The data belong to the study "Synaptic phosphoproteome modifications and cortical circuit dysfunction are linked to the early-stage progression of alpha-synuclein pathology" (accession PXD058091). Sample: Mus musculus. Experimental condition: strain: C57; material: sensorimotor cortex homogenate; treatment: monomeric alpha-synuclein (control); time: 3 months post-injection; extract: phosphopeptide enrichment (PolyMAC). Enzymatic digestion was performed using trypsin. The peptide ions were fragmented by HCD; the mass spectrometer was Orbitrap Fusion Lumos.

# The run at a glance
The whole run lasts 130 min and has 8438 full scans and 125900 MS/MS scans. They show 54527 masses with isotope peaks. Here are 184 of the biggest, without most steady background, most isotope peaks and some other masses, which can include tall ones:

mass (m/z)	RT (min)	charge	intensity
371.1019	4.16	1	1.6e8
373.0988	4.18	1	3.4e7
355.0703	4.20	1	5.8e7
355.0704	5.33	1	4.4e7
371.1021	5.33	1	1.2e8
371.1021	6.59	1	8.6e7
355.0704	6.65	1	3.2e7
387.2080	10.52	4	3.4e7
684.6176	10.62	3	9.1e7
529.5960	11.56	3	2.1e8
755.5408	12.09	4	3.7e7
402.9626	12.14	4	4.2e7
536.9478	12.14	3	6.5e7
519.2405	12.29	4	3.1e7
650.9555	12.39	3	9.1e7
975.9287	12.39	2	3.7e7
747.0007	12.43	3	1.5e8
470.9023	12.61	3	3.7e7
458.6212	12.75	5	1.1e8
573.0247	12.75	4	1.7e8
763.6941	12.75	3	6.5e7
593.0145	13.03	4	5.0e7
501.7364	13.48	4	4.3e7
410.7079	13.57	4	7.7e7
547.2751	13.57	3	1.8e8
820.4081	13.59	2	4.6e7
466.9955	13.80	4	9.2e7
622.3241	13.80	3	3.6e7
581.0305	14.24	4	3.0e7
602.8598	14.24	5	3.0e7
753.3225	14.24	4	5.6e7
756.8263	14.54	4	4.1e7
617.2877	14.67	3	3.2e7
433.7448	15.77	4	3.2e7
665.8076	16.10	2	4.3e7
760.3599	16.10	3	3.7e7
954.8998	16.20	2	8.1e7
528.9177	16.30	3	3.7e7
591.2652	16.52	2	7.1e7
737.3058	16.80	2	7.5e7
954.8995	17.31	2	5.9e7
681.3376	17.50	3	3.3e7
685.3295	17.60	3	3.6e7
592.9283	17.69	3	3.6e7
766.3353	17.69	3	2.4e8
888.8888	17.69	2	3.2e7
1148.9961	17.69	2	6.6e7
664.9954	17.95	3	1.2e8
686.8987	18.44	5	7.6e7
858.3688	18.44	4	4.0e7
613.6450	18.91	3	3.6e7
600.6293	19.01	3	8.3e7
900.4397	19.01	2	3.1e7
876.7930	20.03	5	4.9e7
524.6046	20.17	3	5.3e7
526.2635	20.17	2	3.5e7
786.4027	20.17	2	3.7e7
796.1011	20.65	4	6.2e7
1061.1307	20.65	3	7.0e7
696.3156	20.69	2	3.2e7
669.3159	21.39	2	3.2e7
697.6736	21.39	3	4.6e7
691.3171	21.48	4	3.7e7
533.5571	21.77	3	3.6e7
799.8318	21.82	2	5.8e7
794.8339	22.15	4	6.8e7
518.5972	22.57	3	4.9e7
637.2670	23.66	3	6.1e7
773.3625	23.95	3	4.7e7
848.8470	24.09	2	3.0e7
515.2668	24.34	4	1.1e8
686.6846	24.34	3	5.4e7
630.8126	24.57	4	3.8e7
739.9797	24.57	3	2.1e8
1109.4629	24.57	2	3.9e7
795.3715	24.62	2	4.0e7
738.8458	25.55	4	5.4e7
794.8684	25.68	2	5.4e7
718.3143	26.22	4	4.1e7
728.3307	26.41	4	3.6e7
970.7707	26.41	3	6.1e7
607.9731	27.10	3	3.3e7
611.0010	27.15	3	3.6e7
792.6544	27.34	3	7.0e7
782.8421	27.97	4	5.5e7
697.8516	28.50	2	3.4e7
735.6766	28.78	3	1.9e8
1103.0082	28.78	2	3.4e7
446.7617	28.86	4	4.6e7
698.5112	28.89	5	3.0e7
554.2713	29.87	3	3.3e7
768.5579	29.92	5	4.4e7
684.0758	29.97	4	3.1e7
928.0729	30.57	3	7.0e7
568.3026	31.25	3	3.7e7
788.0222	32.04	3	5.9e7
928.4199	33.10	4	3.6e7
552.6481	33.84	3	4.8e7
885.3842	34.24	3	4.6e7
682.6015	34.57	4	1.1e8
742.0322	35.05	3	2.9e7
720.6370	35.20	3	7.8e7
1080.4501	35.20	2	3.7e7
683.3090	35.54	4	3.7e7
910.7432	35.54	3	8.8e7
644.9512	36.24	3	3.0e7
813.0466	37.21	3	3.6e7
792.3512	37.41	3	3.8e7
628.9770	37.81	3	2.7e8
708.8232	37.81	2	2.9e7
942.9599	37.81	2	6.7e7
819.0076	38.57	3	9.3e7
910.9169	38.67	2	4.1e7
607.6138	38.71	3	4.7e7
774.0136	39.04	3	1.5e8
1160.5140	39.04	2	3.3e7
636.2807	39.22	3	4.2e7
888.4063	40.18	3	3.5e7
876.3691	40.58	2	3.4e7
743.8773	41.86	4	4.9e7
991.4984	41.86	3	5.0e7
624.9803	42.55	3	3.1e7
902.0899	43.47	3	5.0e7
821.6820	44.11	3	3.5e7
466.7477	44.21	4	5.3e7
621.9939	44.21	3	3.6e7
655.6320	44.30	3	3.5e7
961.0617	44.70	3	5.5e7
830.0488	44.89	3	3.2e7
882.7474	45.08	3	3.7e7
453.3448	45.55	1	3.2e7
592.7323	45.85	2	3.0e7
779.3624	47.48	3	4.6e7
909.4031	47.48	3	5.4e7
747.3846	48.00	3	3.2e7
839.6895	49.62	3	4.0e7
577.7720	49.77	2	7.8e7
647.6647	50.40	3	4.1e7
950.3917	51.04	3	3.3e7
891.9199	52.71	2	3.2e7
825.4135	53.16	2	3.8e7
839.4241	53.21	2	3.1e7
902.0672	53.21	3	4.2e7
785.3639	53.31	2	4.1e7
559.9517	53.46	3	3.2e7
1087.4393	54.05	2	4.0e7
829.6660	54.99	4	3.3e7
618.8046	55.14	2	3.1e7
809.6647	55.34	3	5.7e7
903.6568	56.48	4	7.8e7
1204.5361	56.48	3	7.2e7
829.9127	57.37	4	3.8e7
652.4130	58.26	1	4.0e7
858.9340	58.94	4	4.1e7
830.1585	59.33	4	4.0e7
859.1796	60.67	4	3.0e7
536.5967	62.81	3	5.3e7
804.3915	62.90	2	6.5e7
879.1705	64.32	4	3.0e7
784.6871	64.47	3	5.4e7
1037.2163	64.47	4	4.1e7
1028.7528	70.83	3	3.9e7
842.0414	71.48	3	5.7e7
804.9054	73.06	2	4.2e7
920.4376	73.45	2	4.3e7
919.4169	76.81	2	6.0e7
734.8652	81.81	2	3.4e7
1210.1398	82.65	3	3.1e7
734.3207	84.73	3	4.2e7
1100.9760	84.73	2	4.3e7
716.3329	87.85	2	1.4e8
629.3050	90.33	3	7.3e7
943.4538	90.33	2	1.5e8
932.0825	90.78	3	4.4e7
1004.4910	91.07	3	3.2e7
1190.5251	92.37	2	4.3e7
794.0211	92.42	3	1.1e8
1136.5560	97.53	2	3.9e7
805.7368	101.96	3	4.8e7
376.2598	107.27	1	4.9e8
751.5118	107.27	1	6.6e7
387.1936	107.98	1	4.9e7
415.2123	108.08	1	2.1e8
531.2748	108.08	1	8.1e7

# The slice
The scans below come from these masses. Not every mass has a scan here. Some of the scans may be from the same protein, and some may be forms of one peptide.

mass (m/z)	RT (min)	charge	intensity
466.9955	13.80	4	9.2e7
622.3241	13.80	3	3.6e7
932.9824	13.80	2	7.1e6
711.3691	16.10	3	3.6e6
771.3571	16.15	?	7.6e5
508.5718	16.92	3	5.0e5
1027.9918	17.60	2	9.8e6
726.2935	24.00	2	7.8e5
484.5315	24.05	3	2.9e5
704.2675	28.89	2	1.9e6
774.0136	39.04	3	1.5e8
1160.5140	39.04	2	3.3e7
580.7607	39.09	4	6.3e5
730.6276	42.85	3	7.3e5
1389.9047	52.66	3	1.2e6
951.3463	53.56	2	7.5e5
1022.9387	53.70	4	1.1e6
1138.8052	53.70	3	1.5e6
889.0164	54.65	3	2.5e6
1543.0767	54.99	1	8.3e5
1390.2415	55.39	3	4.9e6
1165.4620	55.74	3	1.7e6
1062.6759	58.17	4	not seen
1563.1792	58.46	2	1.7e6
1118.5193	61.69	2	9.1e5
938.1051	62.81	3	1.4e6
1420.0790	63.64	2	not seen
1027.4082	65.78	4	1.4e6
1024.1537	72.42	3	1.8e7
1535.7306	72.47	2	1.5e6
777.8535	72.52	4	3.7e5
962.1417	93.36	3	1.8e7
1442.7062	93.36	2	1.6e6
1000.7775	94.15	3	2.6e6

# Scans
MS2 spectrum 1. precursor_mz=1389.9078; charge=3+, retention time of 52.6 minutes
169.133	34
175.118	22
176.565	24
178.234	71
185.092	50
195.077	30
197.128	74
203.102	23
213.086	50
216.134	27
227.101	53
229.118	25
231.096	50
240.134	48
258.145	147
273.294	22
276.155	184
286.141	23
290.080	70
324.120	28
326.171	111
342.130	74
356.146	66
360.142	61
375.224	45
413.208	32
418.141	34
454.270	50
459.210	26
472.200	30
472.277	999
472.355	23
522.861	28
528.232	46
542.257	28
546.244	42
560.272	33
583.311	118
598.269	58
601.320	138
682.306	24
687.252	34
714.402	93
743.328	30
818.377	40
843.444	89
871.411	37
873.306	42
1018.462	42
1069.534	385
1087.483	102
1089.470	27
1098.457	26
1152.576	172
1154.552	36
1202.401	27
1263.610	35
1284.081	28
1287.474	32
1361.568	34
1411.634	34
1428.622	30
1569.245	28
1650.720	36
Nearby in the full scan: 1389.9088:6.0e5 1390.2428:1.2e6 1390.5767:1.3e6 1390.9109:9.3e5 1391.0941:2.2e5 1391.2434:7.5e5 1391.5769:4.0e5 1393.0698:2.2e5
Proposed peptide: ETEVSKGSAES[+79.9663]PDEGITTTEGEGEC[+57.0215]EQT[+79.9663]PEELEPVEK
Conf.: 80%
Protein: Microtubule-associated protein 1B (Map1b, P14873), if the peptide is right
Ion assignments:
- 276.155: y2
- 375.224: y3
- 472.277: y4
- 601.320: y5
- 714.402: y6
- 843.444: y7
- 1069.534: y9
- 231.096: b2
- 360.142: b3
- 459.210: b4
- 546.244: b5
- 818.377: b8
- 1018.462: b10
- 258.145: y2-H2O
- 454.270: y4-H2O
- 583.311: y5-H2O
- 1152.576: y10-H3PO4
- 1361.568: y11-NH3
- 213.086: b2-H2O
- 342.130: b3-H2O
- 528.232: b5-H2O
- 871.411: b9-H2O
- 1087.483: b11-H3PO4
- 1428.622: b14-H3PO4
- 743.328: b15-H3PO4²⁺
- 203.102: a2
- 169.133: int PV-CO
- 197.128: int PV
- 216.134: int SK
- 227.101: int PE
- 229.118: int EV
- 290.080: int EC[+57.0215]
- 326.171: int EPV
- 356.146: int PEE
- 418.141: int C[+57.0215]EQ
- 598.269: int PEELE

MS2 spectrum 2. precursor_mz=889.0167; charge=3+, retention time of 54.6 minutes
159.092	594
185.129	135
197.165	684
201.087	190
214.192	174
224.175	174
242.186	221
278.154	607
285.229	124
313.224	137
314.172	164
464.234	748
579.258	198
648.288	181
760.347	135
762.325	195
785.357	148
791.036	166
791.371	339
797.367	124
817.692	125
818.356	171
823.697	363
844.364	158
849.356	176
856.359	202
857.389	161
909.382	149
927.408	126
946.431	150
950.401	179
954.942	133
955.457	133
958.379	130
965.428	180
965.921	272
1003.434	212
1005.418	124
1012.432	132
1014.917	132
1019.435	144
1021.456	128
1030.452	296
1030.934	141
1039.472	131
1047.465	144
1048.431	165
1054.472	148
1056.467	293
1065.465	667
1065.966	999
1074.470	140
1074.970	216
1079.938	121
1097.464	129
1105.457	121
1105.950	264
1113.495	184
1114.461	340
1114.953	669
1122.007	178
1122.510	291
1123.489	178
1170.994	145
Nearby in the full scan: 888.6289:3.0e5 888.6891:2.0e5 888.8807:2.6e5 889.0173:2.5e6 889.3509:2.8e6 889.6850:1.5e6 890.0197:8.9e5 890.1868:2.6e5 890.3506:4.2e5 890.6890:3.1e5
Proposed peptide: KIAELEEERS[+79.9663]QGS[+79.9663]TSNS[+79.9663]DWMK
Conf.: 85%
Protein: Microtubule-associated protein 1B (Map1b, P14873)
Ion assignments:
- 278.154: y2
- 464.234: y3
- 579.258: y4
- 242.186: b2
- 313.224: b3
- 762.325: y6-H3PO4
- 849.356: y7-H3PO4
- 950.401: y8-H3PO4
- 224.175: b2-H2O
- 760.347: b13-H3PO4²⁺
- 214.192: a2
- 285.229: a3
- 856.359: precursor-H3PO4³⁺
- 314.172: int IAE
- 159.092: immonium W

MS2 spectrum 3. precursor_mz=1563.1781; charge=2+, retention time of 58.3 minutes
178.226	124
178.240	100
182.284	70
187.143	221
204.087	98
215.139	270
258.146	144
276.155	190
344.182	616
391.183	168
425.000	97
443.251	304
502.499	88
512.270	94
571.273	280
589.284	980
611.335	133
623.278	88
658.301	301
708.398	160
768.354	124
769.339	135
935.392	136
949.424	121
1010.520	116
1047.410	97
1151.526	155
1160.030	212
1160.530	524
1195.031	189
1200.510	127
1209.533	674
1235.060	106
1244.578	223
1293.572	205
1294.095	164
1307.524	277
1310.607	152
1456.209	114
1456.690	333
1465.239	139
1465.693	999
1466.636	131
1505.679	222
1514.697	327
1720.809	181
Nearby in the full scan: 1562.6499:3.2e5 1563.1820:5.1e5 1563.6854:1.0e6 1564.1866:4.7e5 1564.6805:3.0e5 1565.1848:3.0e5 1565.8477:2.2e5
Proposed peptide: TLEVVS[+79.9663]PSQSVTGSAGHTPYYQS[+79.9663]PTDEK
Conf.: 75%
Alternatives: TLEVVSPSQS[+79.9663]VTGSAGHTPYYQS[+79.9663]PTDEK 5%
Protein: Microtubule-associated protein 1B (Map1b, P14873), if the peptide is right
Ion assignments (best match):
- 276.155: y2
- 391.183: y3
- 589.284: y5
- 1047.410: y8
- 1307.524: y10
- 215.139: b2
- 344.182: b3
- 443.251: b4
- 258.146: y2-H2O
- 571.273: y5-H2O
- 658.301: y6-H3PO4
- 949.424: y8-H3PO4
- 1160.030: y22-H3PO4²⁺
- 1200.510: y22-NH3²⁺
- 611.335: b6-H3PO4
- 708.398: b7-H3PO4
- 1010.520: b10-H3PO4
- 1505.679: b15-H2O
- 187.143: a2
- 1160.530: y22-H3PO4²⁺ M+1

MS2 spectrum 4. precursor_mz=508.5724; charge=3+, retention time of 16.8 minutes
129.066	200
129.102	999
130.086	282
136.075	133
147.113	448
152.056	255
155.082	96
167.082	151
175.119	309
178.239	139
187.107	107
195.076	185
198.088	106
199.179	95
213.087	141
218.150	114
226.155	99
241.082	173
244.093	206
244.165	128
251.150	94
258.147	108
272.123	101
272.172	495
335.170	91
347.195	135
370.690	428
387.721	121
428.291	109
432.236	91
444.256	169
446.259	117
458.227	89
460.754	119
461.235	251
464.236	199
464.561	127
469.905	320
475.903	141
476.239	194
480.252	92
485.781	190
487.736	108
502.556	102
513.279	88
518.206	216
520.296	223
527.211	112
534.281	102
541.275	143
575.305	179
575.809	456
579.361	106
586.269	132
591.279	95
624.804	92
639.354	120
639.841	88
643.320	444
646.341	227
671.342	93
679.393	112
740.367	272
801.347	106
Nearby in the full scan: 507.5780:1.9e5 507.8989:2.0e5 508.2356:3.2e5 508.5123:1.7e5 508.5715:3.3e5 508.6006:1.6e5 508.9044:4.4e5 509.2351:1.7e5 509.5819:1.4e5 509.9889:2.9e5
Proposed peptide: EEQS[+79.9663]PVKAEVAEK
Conf.: 99%
Protein: Microtubule-associated protein 1B (Map1b, P14873)
Ion assignments:
- 147.113: y1
- 347.195: y3
- 446.259: y4
- 575.305: y5
- 646.341: y6
- 387.721: y7²⁺
- 485.781: y9²⁺
- 129.102: y1-H2O
- 130.086: y1-NH3
- 258.147: y2-H2O
- 520.296: y10-H3PO4²⁺
- 624.804: y11-NH3²⁺
- 241.082: b2-H2O

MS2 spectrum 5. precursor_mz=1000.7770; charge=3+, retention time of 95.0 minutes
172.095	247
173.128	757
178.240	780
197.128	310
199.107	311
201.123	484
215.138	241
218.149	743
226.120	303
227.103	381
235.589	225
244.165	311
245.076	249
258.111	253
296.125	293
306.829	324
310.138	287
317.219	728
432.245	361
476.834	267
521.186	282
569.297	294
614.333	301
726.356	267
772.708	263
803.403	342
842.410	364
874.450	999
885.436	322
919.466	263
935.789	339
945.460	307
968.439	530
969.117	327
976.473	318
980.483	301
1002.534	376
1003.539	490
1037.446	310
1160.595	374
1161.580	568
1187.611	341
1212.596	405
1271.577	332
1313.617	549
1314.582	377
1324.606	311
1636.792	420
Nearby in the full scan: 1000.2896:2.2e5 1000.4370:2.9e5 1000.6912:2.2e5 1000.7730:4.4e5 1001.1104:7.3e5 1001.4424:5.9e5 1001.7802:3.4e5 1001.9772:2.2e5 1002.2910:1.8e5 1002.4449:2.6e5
Proposed peptide: SLM[+15.9949]S[+79.9663]S[+79.9663]PEDLTKDFEELKAEEIDVAK
Conf.: 55%
Alternatives: S[+79.9663]LM[+15.9949]SS[+79.9663]PEDLTKDFEELKAEEIDVAK 15%; SLM[+15.9949]SS[+79.9663]PEDLT[+79.9663]KDFEELKAEEIDVAK 10%; S[+79.9663]LM[+15.9949]S[+79.9663]SPEDLTKDFEELKAEEIDVAK 5%
Protein: Microtubule-associated protein 1B (Map1b, P14873)
Ion assignments (best match):
- 218.149: y2
- 317.219: y3
- 432.245: y4
- 803.403: y7
- 874.450: y8
- 1002.534: y9
- 201.123: b2
- 614.333: y11-NH3²⁺
- 173.128: a2
- 521.186: int DFEE

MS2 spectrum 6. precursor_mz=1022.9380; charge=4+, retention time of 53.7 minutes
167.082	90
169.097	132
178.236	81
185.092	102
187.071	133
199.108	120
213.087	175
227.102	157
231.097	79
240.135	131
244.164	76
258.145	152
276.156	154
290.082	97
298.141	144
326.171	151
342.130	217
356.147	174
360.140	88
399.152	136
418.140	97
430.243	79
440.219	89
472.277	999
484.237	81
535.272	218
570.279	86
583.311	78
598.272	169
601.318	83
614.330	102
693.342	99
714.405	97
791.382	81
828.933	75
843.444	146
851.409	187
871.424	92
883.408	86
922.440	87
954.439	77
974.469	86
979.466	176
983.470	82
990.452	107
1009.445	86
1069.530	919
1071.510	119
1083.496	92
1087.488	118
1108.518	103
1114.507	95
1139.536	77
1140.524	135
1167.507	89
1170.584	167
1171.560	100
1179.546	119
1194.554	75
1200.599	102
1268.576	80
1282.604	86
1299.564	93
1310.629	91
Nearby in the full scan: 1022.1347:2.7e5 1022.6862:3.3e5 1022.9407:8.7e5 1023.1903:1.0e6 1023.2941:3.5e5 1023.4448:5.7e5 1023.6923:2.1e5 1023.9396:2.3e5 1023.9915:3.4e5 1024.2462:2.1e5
Proposed peptide: ETEVSKGSAES[+79.9663]PDEGITTTEGEGEC[+57.0215]EQTPEELEPVEK picked at isotope +1
Conf.: 55%
Alternatives: ETEVSKGS[+79.9663]AESPDEGITTTEGEGEC[+57.0215]EQTPEELEPVEK picked at isotope +1 15%; ETEVS[+79.9663]KGSAESPDEGITTTEGEGEC[+57.0215]EQTPEELEPVEK picked at isotope +1 10%
Protein: Microtubule-associated protein 1B (Map1b, P14873), if the peptide is right
Ion assignments (best match):
- 276.156: y2
- 472.277: y4
- 601.318: y5
- 714.405: y6
- 843.444: y7
- 1069.530: y9
- 535.272: y9²⁺
- 1170.584: y10
- 231.097: b2
- 360.140: b3
- 258.145: y2-H2O
- 583.311: y5-H2O
- 213.087: b2-H2O
- 342.130: b3-H2O
- 871.424: b9-H2O
- 1087.488: b11-H3PO4
- 1299.564: b13-H3PO4
- 187.071: int EG
- 199.108: int TP
- 227.102: int PE
- 290.082: int EC[+57.0215]
- 326.171: int EPV
- 356.147: int PEE
- 399.152: int PDEG
- 418.140: int C[+57.0215]EQ
- 598.272: int PEELE

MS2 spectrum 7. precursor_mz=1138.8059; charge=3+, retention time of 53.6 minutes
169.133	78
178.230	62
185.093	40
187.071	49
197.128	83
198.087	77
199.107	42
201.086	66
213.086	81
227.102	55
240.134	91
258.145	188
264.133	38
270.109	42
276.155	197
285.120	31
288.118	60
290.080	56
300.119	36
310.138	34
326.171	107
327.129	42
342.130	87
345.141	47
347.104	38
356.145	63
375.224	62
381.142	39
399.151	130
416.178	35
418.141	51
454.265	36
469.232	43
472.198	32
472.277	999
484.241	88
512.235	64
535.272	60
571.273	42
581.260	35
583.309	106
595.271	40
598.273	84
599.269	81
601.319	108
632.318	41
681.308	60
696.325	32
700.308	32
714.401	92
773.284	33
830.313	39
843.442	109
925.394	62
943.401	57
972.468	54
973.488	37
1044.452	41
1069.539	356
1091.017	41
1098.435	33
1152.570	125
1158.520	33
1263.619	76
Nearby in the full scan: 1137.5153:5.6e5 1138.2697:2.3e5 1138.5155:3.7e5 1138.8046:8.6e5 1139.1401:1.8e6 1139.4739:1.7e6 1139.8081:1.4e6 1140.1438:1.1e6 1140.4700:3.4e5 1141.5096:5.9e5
Proposed peptide: GSAESPDEGITTTEGEGEC[+57.0215]EQT[+79.9663]PEELEPVEK
Conf.: 85%
Protein: Microtubule-associated protein 1B (Map1b, P14873)
Ion assignments:
- 276.155: y2
- 375.224: y3
- 472.277: y4
- 601.319: y5
- 714.401: y6
- 843.442: y7
- 1069.539: y9
- 535.272: y9²⁺
- 345.141: b4
- 773.284: b8
- 830.313: b9
- 943.401: b10
- 1044.452: b11
- 258.145: y2-H2O
- 454.265: y4-H2O
- 583.309: y5-H2O
- 1152.570: y10-H3PO4
- 198.087: b3-H2O
- 327.129: b4-H2O
- 925.394: b10-H2O
- 169.133: int PV-CO
- 185.093: int SP
- 187.071: int EG
- 197.128: int PV
- 199.107: int PE-CO
- 201.086: int AE
- 213.086: int PD
- 227.102: int PE
- 270.109: int SAE-H2O
- 288.118: int SAE
- 290.080: int EC[+57.0215]
- 300.119: int SPD
- 326.171: int EPV
- 342.130: int PDE
- 347.104: int GEC[+57.0215]
- 356.145: int PEE
- 399.151: int PDEG
- 418.141: int C[+57.0215]EQ
- 469.232: int PEEL
- 512.235: int PDEGI
- 598.273: int PEELE

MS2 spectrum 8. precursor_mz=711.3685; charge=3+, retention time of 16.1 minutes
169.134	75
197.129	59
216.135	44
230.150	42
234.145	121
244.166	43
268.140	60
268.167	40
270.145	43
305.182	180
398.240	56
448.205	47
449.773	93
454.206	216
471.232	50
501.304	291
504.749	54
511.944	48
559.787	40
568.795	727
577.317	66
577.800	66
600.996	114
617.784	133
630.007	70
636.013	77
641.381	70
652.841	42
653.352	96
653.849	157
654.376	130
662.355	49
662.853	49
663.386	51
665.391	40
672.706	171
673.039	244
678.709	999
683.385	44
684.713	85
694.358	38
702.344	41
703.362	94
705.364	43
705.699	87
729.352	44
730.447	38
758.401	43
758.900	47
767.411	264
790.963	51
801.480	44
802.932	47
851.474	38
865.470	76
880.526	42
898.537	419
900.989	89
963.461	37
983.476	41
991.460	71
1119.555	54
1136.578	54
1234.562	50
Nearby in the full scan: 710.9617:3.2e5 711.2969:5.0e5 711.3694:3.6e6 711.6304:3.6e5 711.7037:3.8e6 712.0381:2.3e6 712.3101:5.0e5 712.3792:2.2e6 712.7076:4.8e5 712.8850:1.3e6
Proposed peptide: [-17.0265]-QRADSRES[+79.9663]LKPATKPVASK
Conf.: 65%
Alternatives: [-17.0265]-QRADS[+79.9663]RESLKPATKPVASK 30%
Protein: Microtubule-associated protein 1B (Map1b, P14873)
Ion assignments (best match):
- 234.145: y2
- 305.182: y3
- 501.304: y5
- 730.447: y7
- 801.480: y8
- 898.537: y9
- 449.773: y9²⁺
- 268.140: b2
- 454.206: b4
- 1234.562: b10
- 617.784: b10²⁺
- 216.135: y2-H2O
- 880.526: y9-H2O
- 790.963: y15-H3PO4²⁺
- 448.205: b8-H3PO4²⁺
- 504.749: b9-H3PO4²⁺
- 1136.578: b10-H3PO4
- 568.795: b10-H3PO4²⁺
- 652.841: b12-H3PO4²⁺
- 703.362: b13-H3PO4²⁺
- 767.411: b14-H3PO4²⁺
- 865.470: b16-H3PO4²⁺
- 900.989: b17-H3PO4²⁺
- 678.709: precursor-H3PO4³⁺
- 705.364: precursor-H2O³⁺
- 705.699: precursor-NH3³⁺
- 169.134: int PV-CO
- 197.129: int PV
- 230.150: int TK
- 268.167: int PVA
- 270.145: int PAT
- 398.240: int KPAT

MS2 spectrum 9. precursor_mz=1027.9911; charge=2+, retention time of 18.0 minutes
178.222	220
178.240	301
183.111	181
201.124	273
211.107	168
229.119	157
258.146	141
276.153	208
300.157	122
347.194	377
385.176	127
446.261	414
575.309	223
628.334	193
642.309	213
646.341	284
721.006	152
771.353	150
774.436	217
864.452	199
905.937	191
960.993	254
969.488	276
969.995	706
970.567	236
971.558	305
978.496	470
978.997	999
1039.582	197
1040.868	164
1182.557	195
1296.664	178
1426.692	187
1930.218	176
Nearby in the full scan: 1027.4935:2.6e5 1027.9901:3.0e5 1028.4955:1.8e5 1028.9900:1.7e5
Proposed peptide: EVSSKEEQS[+79.9663]PVKAEVAEK picked at isotope +1
Conf.: 95%
Protein: Microtubule-associated protein 1B (Map1b, P14873)
Ion assignments:
- 276.153: y2
- 347.194: y3
- 446.261: y4
- 575.309: y5
- 646.341: y6
- 774.436: y7
- 970.567: y9
- 229.119: b2
- 258.146: y2-H2O
- 628.334: y6-H2O
- 1039.582: y10-H3PO4
- 1296.664: y12-H3PO4
- 864.452: y16-H3PO4²⁺
- 211.107: b2-H2O
- 385.176: b4-H2O
- 642.309: b6-H2O
- 771.353: b7-H2O
- 1182.557: b11-H3PO4
- 201.124: a2
- 978.496: precursor-H3PO4²⁺
- 300.157: int AEV
- 978.997: precursor-H3PO4²⁺ M+1

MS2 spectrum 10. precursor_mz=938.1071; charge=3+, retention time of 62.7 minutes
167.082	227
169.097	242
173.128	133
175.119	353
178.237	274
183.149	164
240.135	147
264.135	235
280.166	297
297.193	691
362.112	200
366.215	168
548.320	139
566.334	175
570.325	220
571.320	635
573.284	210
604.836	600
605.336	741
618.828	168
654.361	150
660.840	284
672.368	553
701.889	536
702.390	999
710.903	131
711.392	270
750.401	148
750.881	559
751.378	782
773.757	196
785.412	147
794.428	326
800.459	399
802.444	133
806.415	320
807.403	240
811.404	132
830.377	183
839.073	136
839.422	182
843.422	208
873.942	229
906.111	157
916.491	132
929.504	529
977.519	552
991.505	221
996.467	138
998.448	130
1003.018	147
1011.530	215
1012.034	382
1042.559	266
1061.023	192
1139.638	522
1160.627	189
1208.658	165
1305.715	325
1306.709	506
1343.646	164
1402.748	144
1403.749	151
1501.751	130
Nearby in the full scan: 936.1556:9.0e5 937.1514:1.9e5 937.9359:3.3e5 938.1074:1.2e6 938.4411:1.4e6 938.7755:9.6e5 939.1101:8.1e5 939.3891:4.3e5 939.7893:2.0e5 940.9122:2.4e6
Proposed peptide: LSPAKS[+79.9663]PSLS[+79.9663]PSPPS[+79.9663]PIEKTPLGER
Conf.: 20%
Alternatives: LSPAKS[+79.9663]PSLSPS[+79.9663]PPS[+79.9663]PIEKTPLGER 20%; LS[+79.9663]PAKSPSLS[+79.9663]PSPPS[+79.9663]PIEKTPLGER 10%; LS[+79.9663]PAKSPSLSPS[+79.9663]PPS[+79.9663]PIEKTPLGER 10%
Protein: Microtubule-associated protein 1B (Map1b, P14873), if the peptide is right
Ion assignments (best match):
- 175.119: y1
- 571.320: y5
- 672.368: y6
- 800.459: y7
- 929.504: y8
- 1139.638: y10
- 570.325: y10²⁺
- 750.881: y13²⁺
- 654.361: y6-H2O
- 1208.658: y11-H3PO4
- 604.836: y11-H3PO4²⁺
- 1305.715: y12-H3PO4
- 701.889: y13-H3PO4²⁺
- 280.166: b3-H2O
- 566.334: b6-H3PO4
- 830.377: b8-H2O
- 173.128: a2
- 297.193: int PAK
- 362.112: int PPS[+79.9663]
- 605.336: y11-H3PO4²⁺ M+1
- 751.378: y13²⁺ M+1
- 1306.709: y12-H3PO4 M+1

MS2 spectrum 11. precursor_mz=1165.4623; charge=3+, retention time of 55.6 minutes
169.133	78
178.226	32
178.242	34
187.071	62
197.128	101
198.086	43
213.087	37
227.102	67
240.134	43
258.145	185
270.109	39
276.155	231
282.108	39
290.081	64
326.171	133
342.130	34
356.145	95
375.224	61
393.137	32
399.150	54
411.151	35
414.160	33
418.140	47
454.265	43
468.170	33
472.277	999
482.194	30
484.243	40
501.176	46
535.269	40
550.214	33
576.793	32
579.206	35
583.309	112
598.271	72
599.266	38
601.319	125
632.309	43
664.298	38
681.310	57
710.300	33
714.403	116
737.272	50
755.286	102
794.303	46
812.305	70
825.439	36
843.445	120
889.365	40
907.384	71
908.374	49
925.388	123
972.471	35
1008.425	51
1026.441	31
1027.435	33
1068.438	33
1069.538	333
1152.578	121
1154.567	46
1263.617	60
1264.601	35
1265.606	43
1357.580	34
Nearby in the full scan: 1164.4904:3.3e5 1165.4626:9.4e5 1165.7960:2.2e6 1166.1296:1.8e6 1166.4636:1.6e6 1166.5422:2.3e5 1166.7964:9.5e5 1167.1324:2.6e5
Against scan 7, this peptide measures about 79.97 Da heavier. Recurring here: that scan's y2, y3, y4, y5, y6, y7, y9 and y9²⁺.
Proposed peptide: GSAES[+79.9663]PDEGITTTEGEGEC[+57.0215]EQT[+79.9663]PEELEPVEK
Conf.: 80%
Alternatives: GS[+79.9663]AESPDEGITTTEGEGEC[+57.0215]EQT[+79.9663]PEELEPVEK 15%
Protein: Microtubule-associated protein 1B (Map1b, P14873)
Ion assignments (best match):
- 276.155: y2
- 375.224: y3
- 472.277: y4
- 601.319: y5
- 714.403: y6
- 843.445: y7
- 1069.538: y9
- 535.269: y9²⁺
- 258.145: y2-H2O
- 454.265: y4-H2O
- 583.309: y5-H2O
- 825.439: y7-H2O
- 1152.578: y10-H3PO4
- 576.793: y10-H3PO4²⁺
- 198.086: b3-H2O
- 414.160: b5-H3PO4
- 755.286: b8-H3PO4
- 812.305: b9-H3PO4
- 925.388: b10-H3PO4
- 1026.441: b11-H3PO4
- 1357.580: b14-H3PO4
- 169.133: int PV-CO
- 187.071: int EG
- 197.128: int PV
- 213.087: int PD
- 227.102: int PE
- 290.081: int EC[+57.0215]
- 326.171: int EPV
- 342.130: int PDE
- 356.145: int PEE
- 399.150: int PDEG
- 418.140: int C[+57.0215]EQ
- 598.271: int PEELE
- 1027.435: b11-H3PO4 M+1

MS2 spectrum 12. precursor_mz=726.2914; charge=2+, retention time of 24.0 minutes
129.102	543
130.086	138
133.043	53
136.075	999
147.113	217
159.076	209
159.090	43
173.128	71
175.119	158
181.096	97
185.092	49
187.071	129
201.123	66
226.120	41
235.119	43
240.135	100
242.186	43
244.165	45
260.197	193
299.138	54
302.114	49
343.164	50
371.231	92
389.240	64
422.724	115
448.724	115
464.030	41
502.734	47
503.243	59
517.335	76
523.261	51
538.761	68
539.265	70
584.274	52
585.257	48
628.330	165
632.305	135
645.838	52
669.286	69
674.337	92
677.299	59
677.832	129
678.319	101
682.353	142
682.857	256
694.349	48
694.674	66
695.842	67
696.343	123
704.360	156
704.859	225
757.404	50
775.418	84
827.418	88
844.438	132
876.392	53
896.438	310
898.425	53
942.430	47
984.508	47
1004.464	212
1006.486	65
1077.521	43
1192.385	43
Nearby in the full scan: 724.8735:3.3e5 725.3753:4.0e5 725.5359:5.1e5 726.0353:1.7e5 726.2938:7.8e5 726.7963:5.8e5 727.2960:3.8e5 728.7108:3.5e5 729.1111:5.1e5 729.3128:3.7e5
Proposed peptide: DAYC[+57.0215]S[+79.9663]EEKELK
Conf.: 99%
Protein: Microtubule-associated protein 1B (Map1b, P14873)
Ion assignments:
- 147.113: y1
- 260.197: y2
- 389.240: y3
- 517.335: y4
- 775.418: y6
- 187.071: b2
- 1192.385: b9
- 129.102: y1-H2O
- 130.086: y1-NH3
- 242.186: y2-H2O
- 371.231: y3-H2O
- 757.404: y6-H2O
- 844.438: y7-H3PO4
- 422.724: y7-H3PO4²⁺
- 1004.464: y8-H3PO4
- 502.734: y8-H3PO4²⁺
- 584.274: y9-H3PO4²⁺
- 159.076: a2
- 677.299: precursor-H3PO4²⁺
- 133.043: immonium C(cam)
- 136.075: immonium Y

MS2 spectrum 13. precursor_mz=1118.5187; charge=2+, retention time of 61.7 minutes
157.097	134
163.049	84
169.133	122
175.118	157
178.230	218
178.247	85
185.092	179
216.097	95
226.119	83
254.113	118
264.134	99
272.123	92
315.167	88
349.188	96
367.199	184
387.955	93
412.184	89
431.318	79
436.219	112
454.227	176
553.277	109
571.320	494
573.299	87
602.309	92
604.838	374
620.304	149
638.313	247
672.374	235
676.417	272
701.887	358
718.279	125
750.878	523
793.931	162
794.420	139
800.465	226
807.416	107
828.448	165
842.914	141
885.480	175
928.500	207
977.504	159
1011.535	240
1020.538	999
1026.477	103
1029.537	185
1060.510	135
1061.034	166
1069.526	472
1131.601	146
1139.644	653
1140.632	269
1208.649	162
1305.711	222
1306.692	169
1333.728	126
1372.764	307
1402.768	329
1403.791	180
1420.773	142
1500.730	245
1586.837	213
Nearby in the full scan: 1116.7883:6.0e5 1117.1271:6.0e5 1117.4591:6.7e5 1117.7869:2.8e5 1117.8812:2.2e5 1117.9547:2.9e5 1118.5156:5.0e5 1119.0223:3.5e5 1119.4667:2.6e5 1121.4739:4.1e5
Proposed peptide: SPSLS[+79.9663]PSPPS[+79.9663]PIEKTPLGER
Conf.: 98%
Protein: Microtubule-associated protein 1B (Map1b, P14873)
Ion assignments:
- 175.118: y1
- 571.320: y5
- 672.374: y6
- 800.465: y7
- 1139.644: y10
- 1500.730: y13
- 750.878: y13²⁺
- 842.914: y15²⁺
- 1026.477: y18²⁺
- 185.092: b2
- 272.123: b3
- 1208.649: y11-H3PO4
- 604.838: y11-H3PO4²⁺
- 1305.711: y12-H3PO4
- 1402.768: y13-H3PO4
- 701.887: y13-H3PO4²⁺
- 1586.837: y15-H3PO4
- 793.931: y15-H3PO4²⁺
- 977.504: y18-H3PO4²⁺
- 254.113: b3-H2O
- 367.199: b4-H2O
- 454.227: b5-H3PO4
- 638.313: b7-H3PO4
- 718.279: b7-H2O
- 157.097: a2
- 1069.526: precursor-H3PO4²⁺

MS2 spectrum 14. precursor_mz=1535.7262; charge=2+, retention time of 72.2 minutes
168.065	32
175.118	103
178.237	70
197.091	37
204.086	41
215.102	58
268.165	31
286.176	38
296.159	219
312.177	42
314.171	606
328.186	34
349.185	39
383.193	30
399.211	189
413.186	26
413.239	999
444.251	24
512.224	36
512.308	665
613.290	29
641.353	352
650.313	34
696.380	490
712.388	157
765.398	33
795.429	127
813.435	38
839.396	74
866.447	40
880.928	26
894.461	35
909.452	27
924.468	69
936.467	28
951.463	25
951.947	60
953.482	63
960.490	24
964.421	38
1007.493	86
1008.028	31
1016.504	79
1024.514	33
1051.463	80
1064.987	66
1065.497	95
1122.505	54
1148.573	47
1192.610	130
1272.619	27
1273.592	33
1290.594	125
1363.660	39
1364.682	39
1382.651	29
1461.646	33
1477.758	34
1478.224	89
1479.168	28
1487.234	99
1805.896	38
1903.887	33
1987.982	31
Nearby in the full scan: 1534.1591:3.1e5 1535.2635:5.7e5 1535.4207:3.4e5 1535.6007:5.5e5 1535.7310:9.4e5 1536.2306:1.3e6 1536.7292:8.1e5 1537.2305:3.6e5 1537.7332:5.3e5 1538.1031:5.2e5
Proposed peptide: [+42.0106]-ATVVVEATEPEPSGSIGNPAASTS[+79.9663]PSLSHR
Conf.: 98%
Protein: Microtubule-associated protein 1B (Map1b, P14873)
Ion assignments:
- 175.118: y1
- 312.177: y2
- 399.211: y3
- 696.380: y6
- 964.421: y8
- 1051.463: y9
- 1122.505: y10
- 1290.594: y12
- 1461.646: y14
- 951.947: y19²⁺
- 1064.987: y21²⁺
- 215.102: b2
- 314.171: b3
- 413.239: b4
- 512.308: b5
- 641.353: b6
- 712.388: b7
- 813.435: b8
- 765.398: y7-H3PO4
- 866.447: y8-H3PO4
- 953.482: y9-H3PO4
- 1024.514: y10-H3PO4
- 1192.610: y12-H3PO4
- 1363.660: y14-H3PO4
- 197.091: b2-H2O
- 296.159: b3-H2O
- 795.429: b8-H2O
- 924.468: b9-H2O
- 286.176: a3
- 328.186: int VVE
- 1065.497: y21²⁺ M+1

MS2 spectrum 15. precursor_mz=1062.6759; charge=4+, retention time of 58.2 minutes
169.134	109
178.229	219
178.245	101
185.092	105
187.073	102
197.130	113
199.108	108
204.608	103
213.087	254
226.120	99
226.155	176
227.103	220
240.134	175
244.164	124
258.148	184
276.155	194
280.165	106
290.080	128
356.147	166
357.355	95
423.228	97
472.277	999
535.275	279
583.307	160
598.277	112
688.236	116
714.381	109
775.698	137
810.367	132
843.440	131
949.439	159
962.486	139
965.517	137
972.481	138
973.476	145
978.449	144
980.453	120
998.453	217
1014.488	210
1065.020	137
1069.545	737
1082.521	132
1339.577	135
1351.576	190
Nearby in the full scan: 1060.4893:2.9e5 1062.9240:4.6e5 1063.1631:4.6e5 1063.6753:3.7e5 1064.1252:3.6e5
Proposed peptide: no peptide assigned

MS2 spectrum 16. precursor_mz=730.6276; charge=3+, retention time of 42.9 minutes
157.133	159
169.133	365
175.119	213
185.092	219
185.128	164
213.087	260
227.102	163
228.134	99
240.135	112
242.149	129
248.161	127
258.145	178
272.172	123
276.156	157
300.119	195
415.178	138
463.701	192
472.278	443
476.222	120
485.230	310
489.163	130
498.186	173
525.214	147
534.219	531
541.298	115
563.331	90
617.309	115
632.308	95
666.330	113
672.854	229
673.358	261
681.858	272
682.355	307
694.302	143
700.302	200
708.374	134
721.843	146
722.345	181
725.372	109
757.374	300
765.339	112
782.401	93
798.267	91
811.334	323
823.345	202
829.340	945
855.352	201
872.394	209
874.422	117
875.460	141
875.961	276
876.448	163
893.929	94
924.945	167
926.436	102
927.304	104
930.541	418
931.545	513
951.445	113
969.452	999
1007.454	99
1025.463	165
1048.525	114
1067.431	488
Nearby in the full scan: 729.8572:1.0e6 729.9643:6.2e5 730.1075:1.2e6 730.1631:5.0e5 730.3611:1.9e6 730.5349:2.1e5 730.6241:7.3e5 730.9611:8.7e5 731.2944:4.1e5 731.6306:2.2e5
Proposed peptide: ASLS[+79.9663]PM[+15.9949]DEPVPDSES[+79.9663]PVEK
Conf.: 75%
Alternatives: AS[+79.9663]LSPM[+15.9949]DEPVPDSES[+79.9663]PVEK 10%
Protein: Microtubule-associated protein 1B (Map1b, P14873)
Ion assignments (best match):
- 276.156: y2
- 472.278: y4
- 855.352: y7
- 1067.431: y9
- 534.219: y9²⁺
- 258.145: y2-H2O
- 541.298: y5-H3PO4
- 757.374: y7-H3PO4
- 872.394: y8-H3PO4
- 969.452: y9-H3PO4
- 485.230: y9-H3PO4²⁺
- 525.214: y9-H2O²⁺
- 700.302: b7-H3PO4
- 829.340: b8-H3PO4
- 1025.463: b10-H3PO4
- 185.092: int PD-CO
- 213.087: int PD
- 227.102: int EP
- 300.119: int PDS
- 489.163: int PM[+15.9949]DE

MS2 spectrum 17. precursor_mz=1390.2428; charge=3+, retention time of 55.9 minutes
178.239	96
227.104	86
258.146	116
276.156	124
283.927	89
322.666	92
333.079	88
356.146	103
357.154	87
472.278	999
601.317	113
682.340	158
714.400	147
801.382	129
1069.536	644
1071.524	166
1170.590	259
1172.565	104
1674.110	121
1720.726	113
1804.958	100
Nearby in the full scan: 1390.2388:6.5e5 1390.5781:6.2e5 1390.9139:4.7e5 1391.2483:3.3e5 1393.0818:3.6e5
Proposed peptide: ETEVS[+79.9663]KGSAES[+79.9663]PDEGITTTEGEGEC[+57.0215]EQTPEELEPVEK picked at isotope +1
Conf.: 10%
Alternatives: ETEVSKGS[+79.9663]AES[+79.9663]PDEGITTTEGEGEC[+57.0215]EQTPEELEPVEK picked at isotope +1 10%; ET[+79.9663]EVSKGSAES[+79.9663]PDEGITTTEGEGEC[+57.0215]EQTPEELEPVEK picked at isotope +1 5%
Protein: Microtubule-associated protein 1B (Map1b, P14873), if the peptide is right
Ion assignments (best match):
- 276.156: y2
- 472.278: y4
- 601.317: y5
- 714.400: y6
- 1069.536: y9
- 1170.590: y10
- 258.146: y2-H2O
- 227.104: int PE
- 356.146: int PEE

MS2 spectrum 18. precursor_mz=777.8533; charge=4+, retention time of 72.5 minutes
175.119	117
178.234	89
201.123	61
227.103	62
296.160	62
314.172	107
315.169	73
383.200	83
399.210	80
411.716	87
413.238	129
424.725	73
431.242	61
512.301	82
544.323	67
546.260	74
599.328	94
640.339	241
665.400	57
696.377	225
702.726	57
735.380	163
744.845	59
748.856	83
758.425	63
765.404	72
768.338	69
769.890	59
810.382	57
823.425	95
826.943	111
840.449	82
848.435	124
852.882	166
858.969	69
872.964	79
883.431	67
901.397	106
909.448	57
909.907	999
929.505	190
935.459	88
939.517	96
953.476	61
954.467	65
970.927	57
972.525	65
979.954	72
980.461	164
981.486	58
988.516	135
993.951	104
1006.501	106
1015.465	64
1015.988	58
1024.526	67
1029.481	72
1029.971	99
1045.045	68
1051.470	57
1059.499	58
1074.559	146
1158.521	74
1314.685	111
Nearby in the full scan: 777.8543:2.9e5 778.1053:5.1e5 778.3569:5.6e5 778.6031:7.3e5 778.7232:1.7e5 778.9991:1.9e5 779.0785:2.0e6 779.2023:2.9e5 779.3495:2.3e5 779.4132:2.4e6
Proposed peptide: AT[+79.9663]VVVEATEPEPSGSIGNPAASTS[+79.9663]PSLSHR
Conf.: 25%
Alternatives: ATVVVEATEPEPSGS[+79.9663]IGNPAASTS[+79.9663]PSLSHR 25%; ATVVVEATEPEPS[+79.9663]GSIGNPAASTS[+79.9663]PSLSHR 20%; ATVVVEAT[+79.9663]EPEPSGSIGNPAASTS[+79.9663]PSLSHR 20%
Protein: Microtubule-associated protein 1B (Map1b, P14873)
Ion assignments (best match):
- 175.119: y1
- 399.210: y3
- 512.301: y4
- 599.328: y5
- 696.377: y6
- 1051.470: y9
- 765.404: y7-H3PO4
- 383.200: y7-H3PO4²⁺
- 953.476: y9-H3PO4
- 1024.526: y10-H3PO4
- 1015.988: y21-H3PO4²⁺

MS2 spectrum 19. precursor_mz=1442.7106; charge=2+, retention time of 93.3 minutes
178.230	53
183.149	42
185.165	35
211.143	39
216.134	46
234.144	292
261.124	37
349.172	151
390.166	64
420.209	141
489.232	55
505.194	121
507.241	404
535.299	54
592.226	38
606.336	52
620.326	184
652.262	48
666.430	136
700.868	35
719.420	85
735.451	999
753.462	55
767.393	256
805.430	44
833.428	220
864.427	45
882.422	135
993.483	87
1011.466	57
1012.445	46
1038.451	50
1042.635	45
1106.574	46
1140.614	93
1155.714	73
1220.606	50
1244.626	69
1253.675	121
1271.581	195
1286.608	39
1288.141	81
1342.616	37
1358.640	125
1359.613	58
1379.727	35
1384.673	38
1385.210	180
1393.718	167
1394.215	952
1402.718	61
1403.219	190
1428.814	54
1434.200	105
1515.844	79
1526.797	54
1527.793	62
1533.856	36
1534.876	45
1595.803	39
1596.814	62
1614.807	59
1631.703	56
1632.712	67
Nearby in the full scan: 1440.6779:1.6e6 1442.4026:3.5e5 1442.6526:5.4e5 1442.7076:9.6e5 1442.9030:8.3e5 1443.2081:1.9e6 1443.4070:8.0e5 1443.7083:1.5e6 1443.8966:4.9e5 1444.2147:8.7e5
Proposed peptide: VLSPLRS[+79.9663]PPLLGSESPYEDFLSADSK
Conf.: 95%
Protein: Microtubule-associated protein 1B (Map1b, P14873)
Ion assignments:
- 234.144: y2
- 349.172: y3
- 420.209: y4
- 507.241: y5
- 620.326: y6
- 767.393: y7
- 882.422: y8
- 1011.466: y9
- 1271.581: y11
- 1631.703: y15
- 666.430: b6
- 833.428: b7
- 1140.614: b10
- 1526.797: b14
- 216.134: y2-H2O
- 489.232: y5-H2O
- 735.451: b7-H3PO4
- 1042.635: b10-H3PO4
- 1428.814: b14-H3PO4
- 1515.844: b15-H3PO4
- 1596.814: b15-NH3
- 993.483: b18-NH3²⁺
- 185.165: a2
- 805.430: a7
- 1393.718: precursor-H3PO4²⁺
- 1434.200: precursor-NH3²⁺
- 183.149: int PL-CO
- 211.143: int PL
- 261.124: int PY
- 390.166: int PYE
- 505.194: int PYED
- 652.262: int PYEDF
- 1527.793: b14 M+1
- 1632.712: y15 M+1

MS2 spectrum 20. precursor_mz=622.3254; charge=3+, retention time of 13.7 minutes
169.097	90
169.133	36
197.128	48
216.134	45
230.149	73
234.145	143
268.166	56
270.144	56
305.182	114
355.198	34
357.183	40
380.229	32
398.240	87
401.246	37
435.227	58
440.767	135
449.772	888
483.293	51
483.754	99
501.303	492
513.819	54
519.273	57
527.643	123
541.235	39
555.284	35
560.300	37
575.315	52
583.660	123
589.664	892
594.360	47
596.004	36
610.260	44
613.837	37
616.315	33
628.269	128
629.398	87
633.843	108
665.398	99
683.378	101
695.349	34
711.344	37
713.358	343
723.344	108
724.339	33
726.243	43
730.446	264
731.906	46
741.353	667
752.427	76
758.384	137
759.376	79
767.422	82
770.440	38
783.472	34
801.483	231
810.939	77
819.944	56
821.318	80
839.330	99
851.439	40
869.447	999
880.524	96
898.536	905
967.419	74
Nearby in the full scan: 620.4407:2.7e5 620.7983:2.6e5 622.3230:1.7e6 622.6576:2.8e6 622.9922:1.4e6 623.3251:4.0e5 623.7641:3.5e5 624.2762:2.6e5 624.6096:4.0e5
Proposed peptide: ADS[+79.9663]RESLKPATKPVASK
Conf.: 90%
Alternatives: ADSRES[+79.9663]LKPATKPVASK 10%
Protein: Microtubule-associated protein 1B (Map1b, P14873)
Ion assignments (best match):
- 234.145: y2
- 305.182: y3
- 501.303: y5
- 629.398: y6
- 730.446: y7
- 801.483: y8
- 401.246: y8²⁺
- 898.536: y9
- 449.772: y9²⁺
- 513.819: y10²⁺
- 560.300: y15³⁺
- 726.243: b6
- 839.330: b7
- 967.419: b8
- 216.134: y2-H2O
- 483.293: y5-H2O
- 783.472: y8-H2O
- 880.524: y9-H2O
- 440.767: y9-H2O²⁺
- 541.235: b5-H3PO4
- 628.269: b6-H3PO4
- 741.353: b7-H3PO4
- 821.318: b7-H2O
- 869.447: b8-H3PO4
- 435.227: b8-H3PO4²⁺
- 483.754: b9-H3PO4²⁺
- 519.273: b10-H3PO4²⁺
- 633.843: b12-H3PO4²⁺
- 731.906: b14-H3PO4²⁺
- 767.422: b15-H3PO4²⁺
- 810.939: b16-H3PO4²⁺
- 589.664: precursor-H3PO4³⁺
- 616.315: precursor-H2O³⁺
- 169.097: int PA
- 169.133: int PV-CO
- 197.128: int PV
- 230.149: int TK
- 268.166: int PVA
- 270.144: int PAT
- 355.198: int PVAS
- 398.240: int KPAT
- 594.360: int PATKPV

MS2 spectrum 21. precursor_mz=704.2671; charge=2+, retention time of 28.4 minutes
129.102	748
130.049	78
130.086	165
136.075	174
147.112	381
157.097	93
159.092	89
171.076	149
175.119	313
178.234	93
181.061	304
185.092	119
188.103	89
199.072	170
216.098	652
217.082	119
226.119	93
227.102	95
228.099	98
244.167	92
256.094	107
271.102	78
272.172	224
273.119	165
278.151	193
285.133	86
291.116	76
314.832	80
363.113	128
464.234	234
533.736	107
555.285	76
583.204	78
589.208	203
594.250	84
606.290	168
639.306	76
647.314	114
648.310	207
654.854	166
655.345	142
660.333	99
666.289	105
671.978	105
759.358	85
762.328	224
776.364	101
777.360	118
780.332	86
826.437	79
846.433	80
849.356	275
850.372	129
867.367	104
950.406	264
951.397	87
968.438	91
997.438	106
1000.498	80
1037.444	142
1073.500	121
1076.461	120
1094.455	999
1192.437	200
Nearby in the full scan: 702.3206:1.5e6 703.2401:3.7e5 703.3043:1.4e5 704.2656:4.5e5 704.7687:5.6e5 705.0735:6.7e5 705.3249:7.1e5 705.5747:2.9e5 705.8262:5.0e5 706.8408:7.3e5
Proposed peptide: SQGSTS[+79.9663]NSDWMK
Conf.: 60%
Alternatives: SQGST[+79.9663]SNSDWMK 30%; SQGS[+79.9663]TSNSDWMK 5%
Protein: Microtubule-associated protein 1B (Map1b, P14873)
Ion assignments (best match):
- 147.112: y1
- 278.151: y2
- 464.234: y3
- 666.289: y5
- 780.332: y6
- 1192.437: y10
- 216.098: b2
- 273.119: b3
- 129.102: y1-H2O
- 130.086: y1-NH3
- 762.328: y6-H2O
- 849.356: y7-H3PO4
- 950.406: y8-H3PO4
- 1094.455: y10-H3PO4
- 199.072: b2-NH3
- 256.094: b3-NH3
- 188.103: a2
- 159.092: immonium W

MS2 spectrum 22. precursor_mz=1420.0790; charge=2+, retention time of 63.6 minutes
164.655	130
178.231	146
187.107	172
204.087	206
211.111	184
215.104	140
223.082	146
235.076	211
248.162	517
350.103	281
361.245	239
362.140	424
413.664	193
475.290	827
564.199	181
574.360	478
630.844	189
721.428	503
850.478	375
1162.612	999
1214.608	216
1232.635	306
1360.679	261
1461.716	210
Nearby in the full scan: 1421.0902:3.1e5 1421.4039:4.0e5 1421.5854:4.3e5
Proposed peptide: DVM[+15.9949]SDETNNEETES[+79.9663]PSQEFVNITK
Conf.: 90%
Alternatives: DVM[+15.9949]SDETNNEET[+79.9663]ESPSQEFVNITK 5%
Protein: Microtubule-associated protein 1B (Map1b, P14873)
Ion assignments (best match):
- 248.162: y2
- 361.245: y3
- 475.290: y4
- 574.360: y5
- 721.428: y6
- 850.478: y7
- 1162.612: y10
- 215.104: b2
- 362.140: b3
- 564.199: b5
- 1360.679: y12-H3PO4
- 187.107: a2
- 235.076: int M[+15.9949]S
- 350.103: int M[+15.9949]SD

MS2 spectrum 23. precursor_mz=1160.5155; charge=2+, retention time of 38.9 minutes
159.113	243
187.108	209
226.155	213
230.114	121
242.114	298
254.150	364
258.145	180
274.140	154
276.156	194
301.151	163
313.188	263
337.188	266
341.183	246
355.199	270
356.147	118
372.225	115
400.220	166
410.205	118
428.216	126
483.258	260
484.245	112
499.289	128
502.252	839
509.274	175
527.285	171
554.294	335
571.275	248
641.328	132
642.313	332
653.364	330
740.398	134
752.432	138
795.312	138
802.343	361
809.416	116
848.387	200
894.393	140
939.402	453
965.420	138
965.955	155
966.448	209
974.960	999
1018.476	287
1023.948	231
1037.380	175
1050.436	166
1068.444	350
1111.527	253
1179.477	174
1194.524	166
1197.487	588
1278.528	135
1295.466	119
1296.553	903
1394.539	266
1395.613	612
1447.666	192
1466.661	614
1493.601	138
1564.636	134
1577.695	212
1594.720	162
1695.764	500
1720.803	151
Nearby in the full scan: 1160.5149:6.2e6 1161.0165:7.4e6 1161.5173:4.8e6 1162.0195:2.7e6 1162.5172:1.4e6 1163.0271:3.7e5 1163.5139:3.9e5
Proposed peptide: SVSPGVTQAVVEEHC[+57.0215]AS[+79.9663]PEEK
Conf.: 99%
Protein: Microtubule-associated protein 1B (Map1b, P14873)
Ion assignments:
- 276.156: y2
- 502.252: y4
- 1037.380: y8
- 1295.466: y10
- 1394.539: y11
- 1493.601: y12
- 1564.636: y13
- 1023.948: y18²⁺
- 187.108: b2
- 274.140: b3
- 428.216: b5
- 527.285: b6
- 258.145: y2-H2O
- 484.245: y4-H2O
- 571.275: y5-H3PO4
- 642.313: y6-H3PO4
- 802.343: y7-H3PO4
- 939.402: y8-H3PO4
- 1068.444: y9-H3PO4
- 1197.487: y10-H3PO4
- 1296.553: y11-H3PO4
- 1395.613: y12-H3PO4
- 1466.661: y13-H3PO4
- 1594.720: y14-H3PO4
- 1695.764: y15-H3PO4
- 848.387: y15-H3PO4²⁺
- 974.960: y18-H3PO4²⁺
- 1018.476: y19-H3PO4²⁺
- 410.205: b5-H2O
- 509.274: b6-H2O
- 809.416: b9-H2O
- 1720.803: b17-H3PO4
- 159.113: a2
- 400.220: a5
- 499.289: a6
- 1111.527: precursor-H3PO4²⁺
- 230.114: int TQ
- 242.114: int SPG
- 254.150: int PGV
- 301.151: int TQA
- 341.183: int VSPG
- 355.199: int PGVT
- 356.147: int PEE
- 483.258: int PGVTQ
- 554.294: int PGVTQA

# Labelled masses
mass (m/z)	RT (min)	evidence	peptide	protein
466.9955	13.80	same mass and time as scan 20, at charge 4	ADS[+79.9663]RESLKPATKPVASK (site uncertain)	Map1b
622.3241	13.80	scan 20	ADS[+79.9663]RESLKPATKPVASK (site uncertain)	Map1b
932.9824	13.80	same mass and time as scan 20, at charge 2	ADS[+79.9663]RESLKPATKPVASK (site uncertain)	Map1b
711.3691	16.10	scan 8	[-17.0265]-QRADSRES[+79.9663]LKPATKPVASK (site uncertain)	Map1b
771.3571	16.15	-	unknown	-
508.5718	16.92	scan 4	EEQS[+79.9663]PVKAEVAEK	Map1b
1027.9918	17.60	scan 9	EVSSKEEQS[+79.9663]PVKAEVAEK picked at isotope +1	Map1b
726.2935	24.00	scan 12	DAYC[+57.0215]S[+79.9663]EEKELK	Map1b
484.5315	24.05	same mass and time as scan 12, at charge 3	DAYC[+57.0215]S[+79.9663]EEKELK	Map1b
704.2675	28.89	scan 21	SQGSTS[+79.9663]NSDWMK (site uncertain)	Map1b
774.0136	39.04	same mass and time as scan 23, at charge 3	SVSPGVTQAVVEEHC[+57.0215]AS[+79.9663]PEEK	Map1b
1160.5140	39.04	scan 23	SVSPGVTQAVVEEHC[+57.0215]AS[+79.9663]PEEK	Map1b
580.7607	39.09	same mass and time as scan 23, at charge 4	SVSPGVTQAVVEEHC[+57.0215]AS[+79.9663]PEEK	Map1b
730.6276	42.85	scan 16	ASLS[+79.9663]PM[+15.9949]DEPVPDSES[+79.9663]PVEK (site uncertain)	Map1b
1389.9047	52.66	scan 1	ETEVSKGSAES[+79.9663]PDEGITTTEGEGEC[+57.0215]EQT[+79.9663]PEELEPVEK (uncertain)	Map1b, if the peptide is right
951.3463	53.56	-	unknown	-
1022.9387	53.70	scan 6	ETEVSKGSAES[+79.9663]PDEGITTTEGEGEC[+57.0215]EQTPEELEPVEK picked at isotope +1 (uncertain)	Map1b, if the peptide is right
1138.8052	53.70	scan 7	GSAESPDEGITTTEGEGEC[+57.0215]EQT[+79.9663]PEELEPVEK	Map1b
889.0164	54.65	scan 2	KIAELEEERS[+79.9663]QGS[+79.9663]TSNS[+79.9663]DWMK	Map1b
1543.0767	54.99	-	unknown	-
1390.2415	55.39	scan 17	ETEVS[+79.9663]KGSAES[+79.9663]PDEGITTTEGEGEC[+57.0215]EQTPEELEPVEK picked at isotope +1 (only a guess)	Map1b, if the peptide is right
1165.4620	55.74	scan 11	GSAES[+79.9663]PDEGITTTEGEGEC[+57.0215]EQT[+79.9663]PEELEPVEK (site uncertain)	Map1b
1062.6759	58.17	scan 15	unknown	-
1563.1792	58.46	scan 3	TLEVVS[+79.9663]PSQSVTGSAGHTPYYQS[+79.9663]PTDEK (uncertain)	Map1b, if the peptide is right
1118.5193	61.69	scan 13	SPSLS[+79.9663]PSPPS[+79.9663]PIEKTPLGER	Map1b
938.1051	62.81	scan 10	LSPAKS[+79.9663]PSLS[+79.9663]PSPPS[+79.9663]PIEKTPLGER (only a guess)	Map1b, if the peptide is right
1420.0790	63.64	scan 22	DVM[+15.9949]SDETNNEETES[+79.9663]PSQEFVNITK (site uncertain)	Map1b
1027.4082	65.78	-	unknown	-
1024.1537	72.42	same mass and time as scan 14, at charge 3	[+42.0106]-ATVVVEATEPEPSGSIGNPAASTS[+79.9663]PSLSHR	Map1b
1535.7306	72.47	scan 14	[+42.0106]-ATVVVEATEPEPSGSIGNPAASTS[+79.9663]PSLSHR	Map1b
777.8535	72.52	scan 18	AT[+79.9663]VVVEATEPEPSGSIGNPAASTS[+79.9663]PSLSHR (site uncertain)	Map1b
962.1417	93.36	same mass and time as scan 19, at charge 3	VLSPLRS[+79.9663]PPLLGSESPYEDFLSADSK	Map1b
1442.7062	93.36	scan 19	VLSPLRS[+79.9663]PPLLGSESPYEDFLSADSK	Map1b
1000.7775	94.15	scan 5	SLM[+15.9949]S[+79.9663]S[+79.9663]PEDLTKDFEELKAEEIDVAK (site uncertain)	Map1b

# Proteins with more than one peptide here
- Scans 2, 4, 5, 7, 8, 9, 11, 12, 13, 14, 16, 18, 19, 20, 21, 22 and 23: 15 peptides of Microtubule-associated protein 1B (Map1b, P14873). These scans cover residues 2-31, 327-347, 537-555, 606-623, 825-849, 884-914, 1138-1161, 1221-1231, 1251-1270, 1291-1311 and 1370-1414 of its 2464 residues. Scans 1, 3, 6, 10 and 17 may belong here too.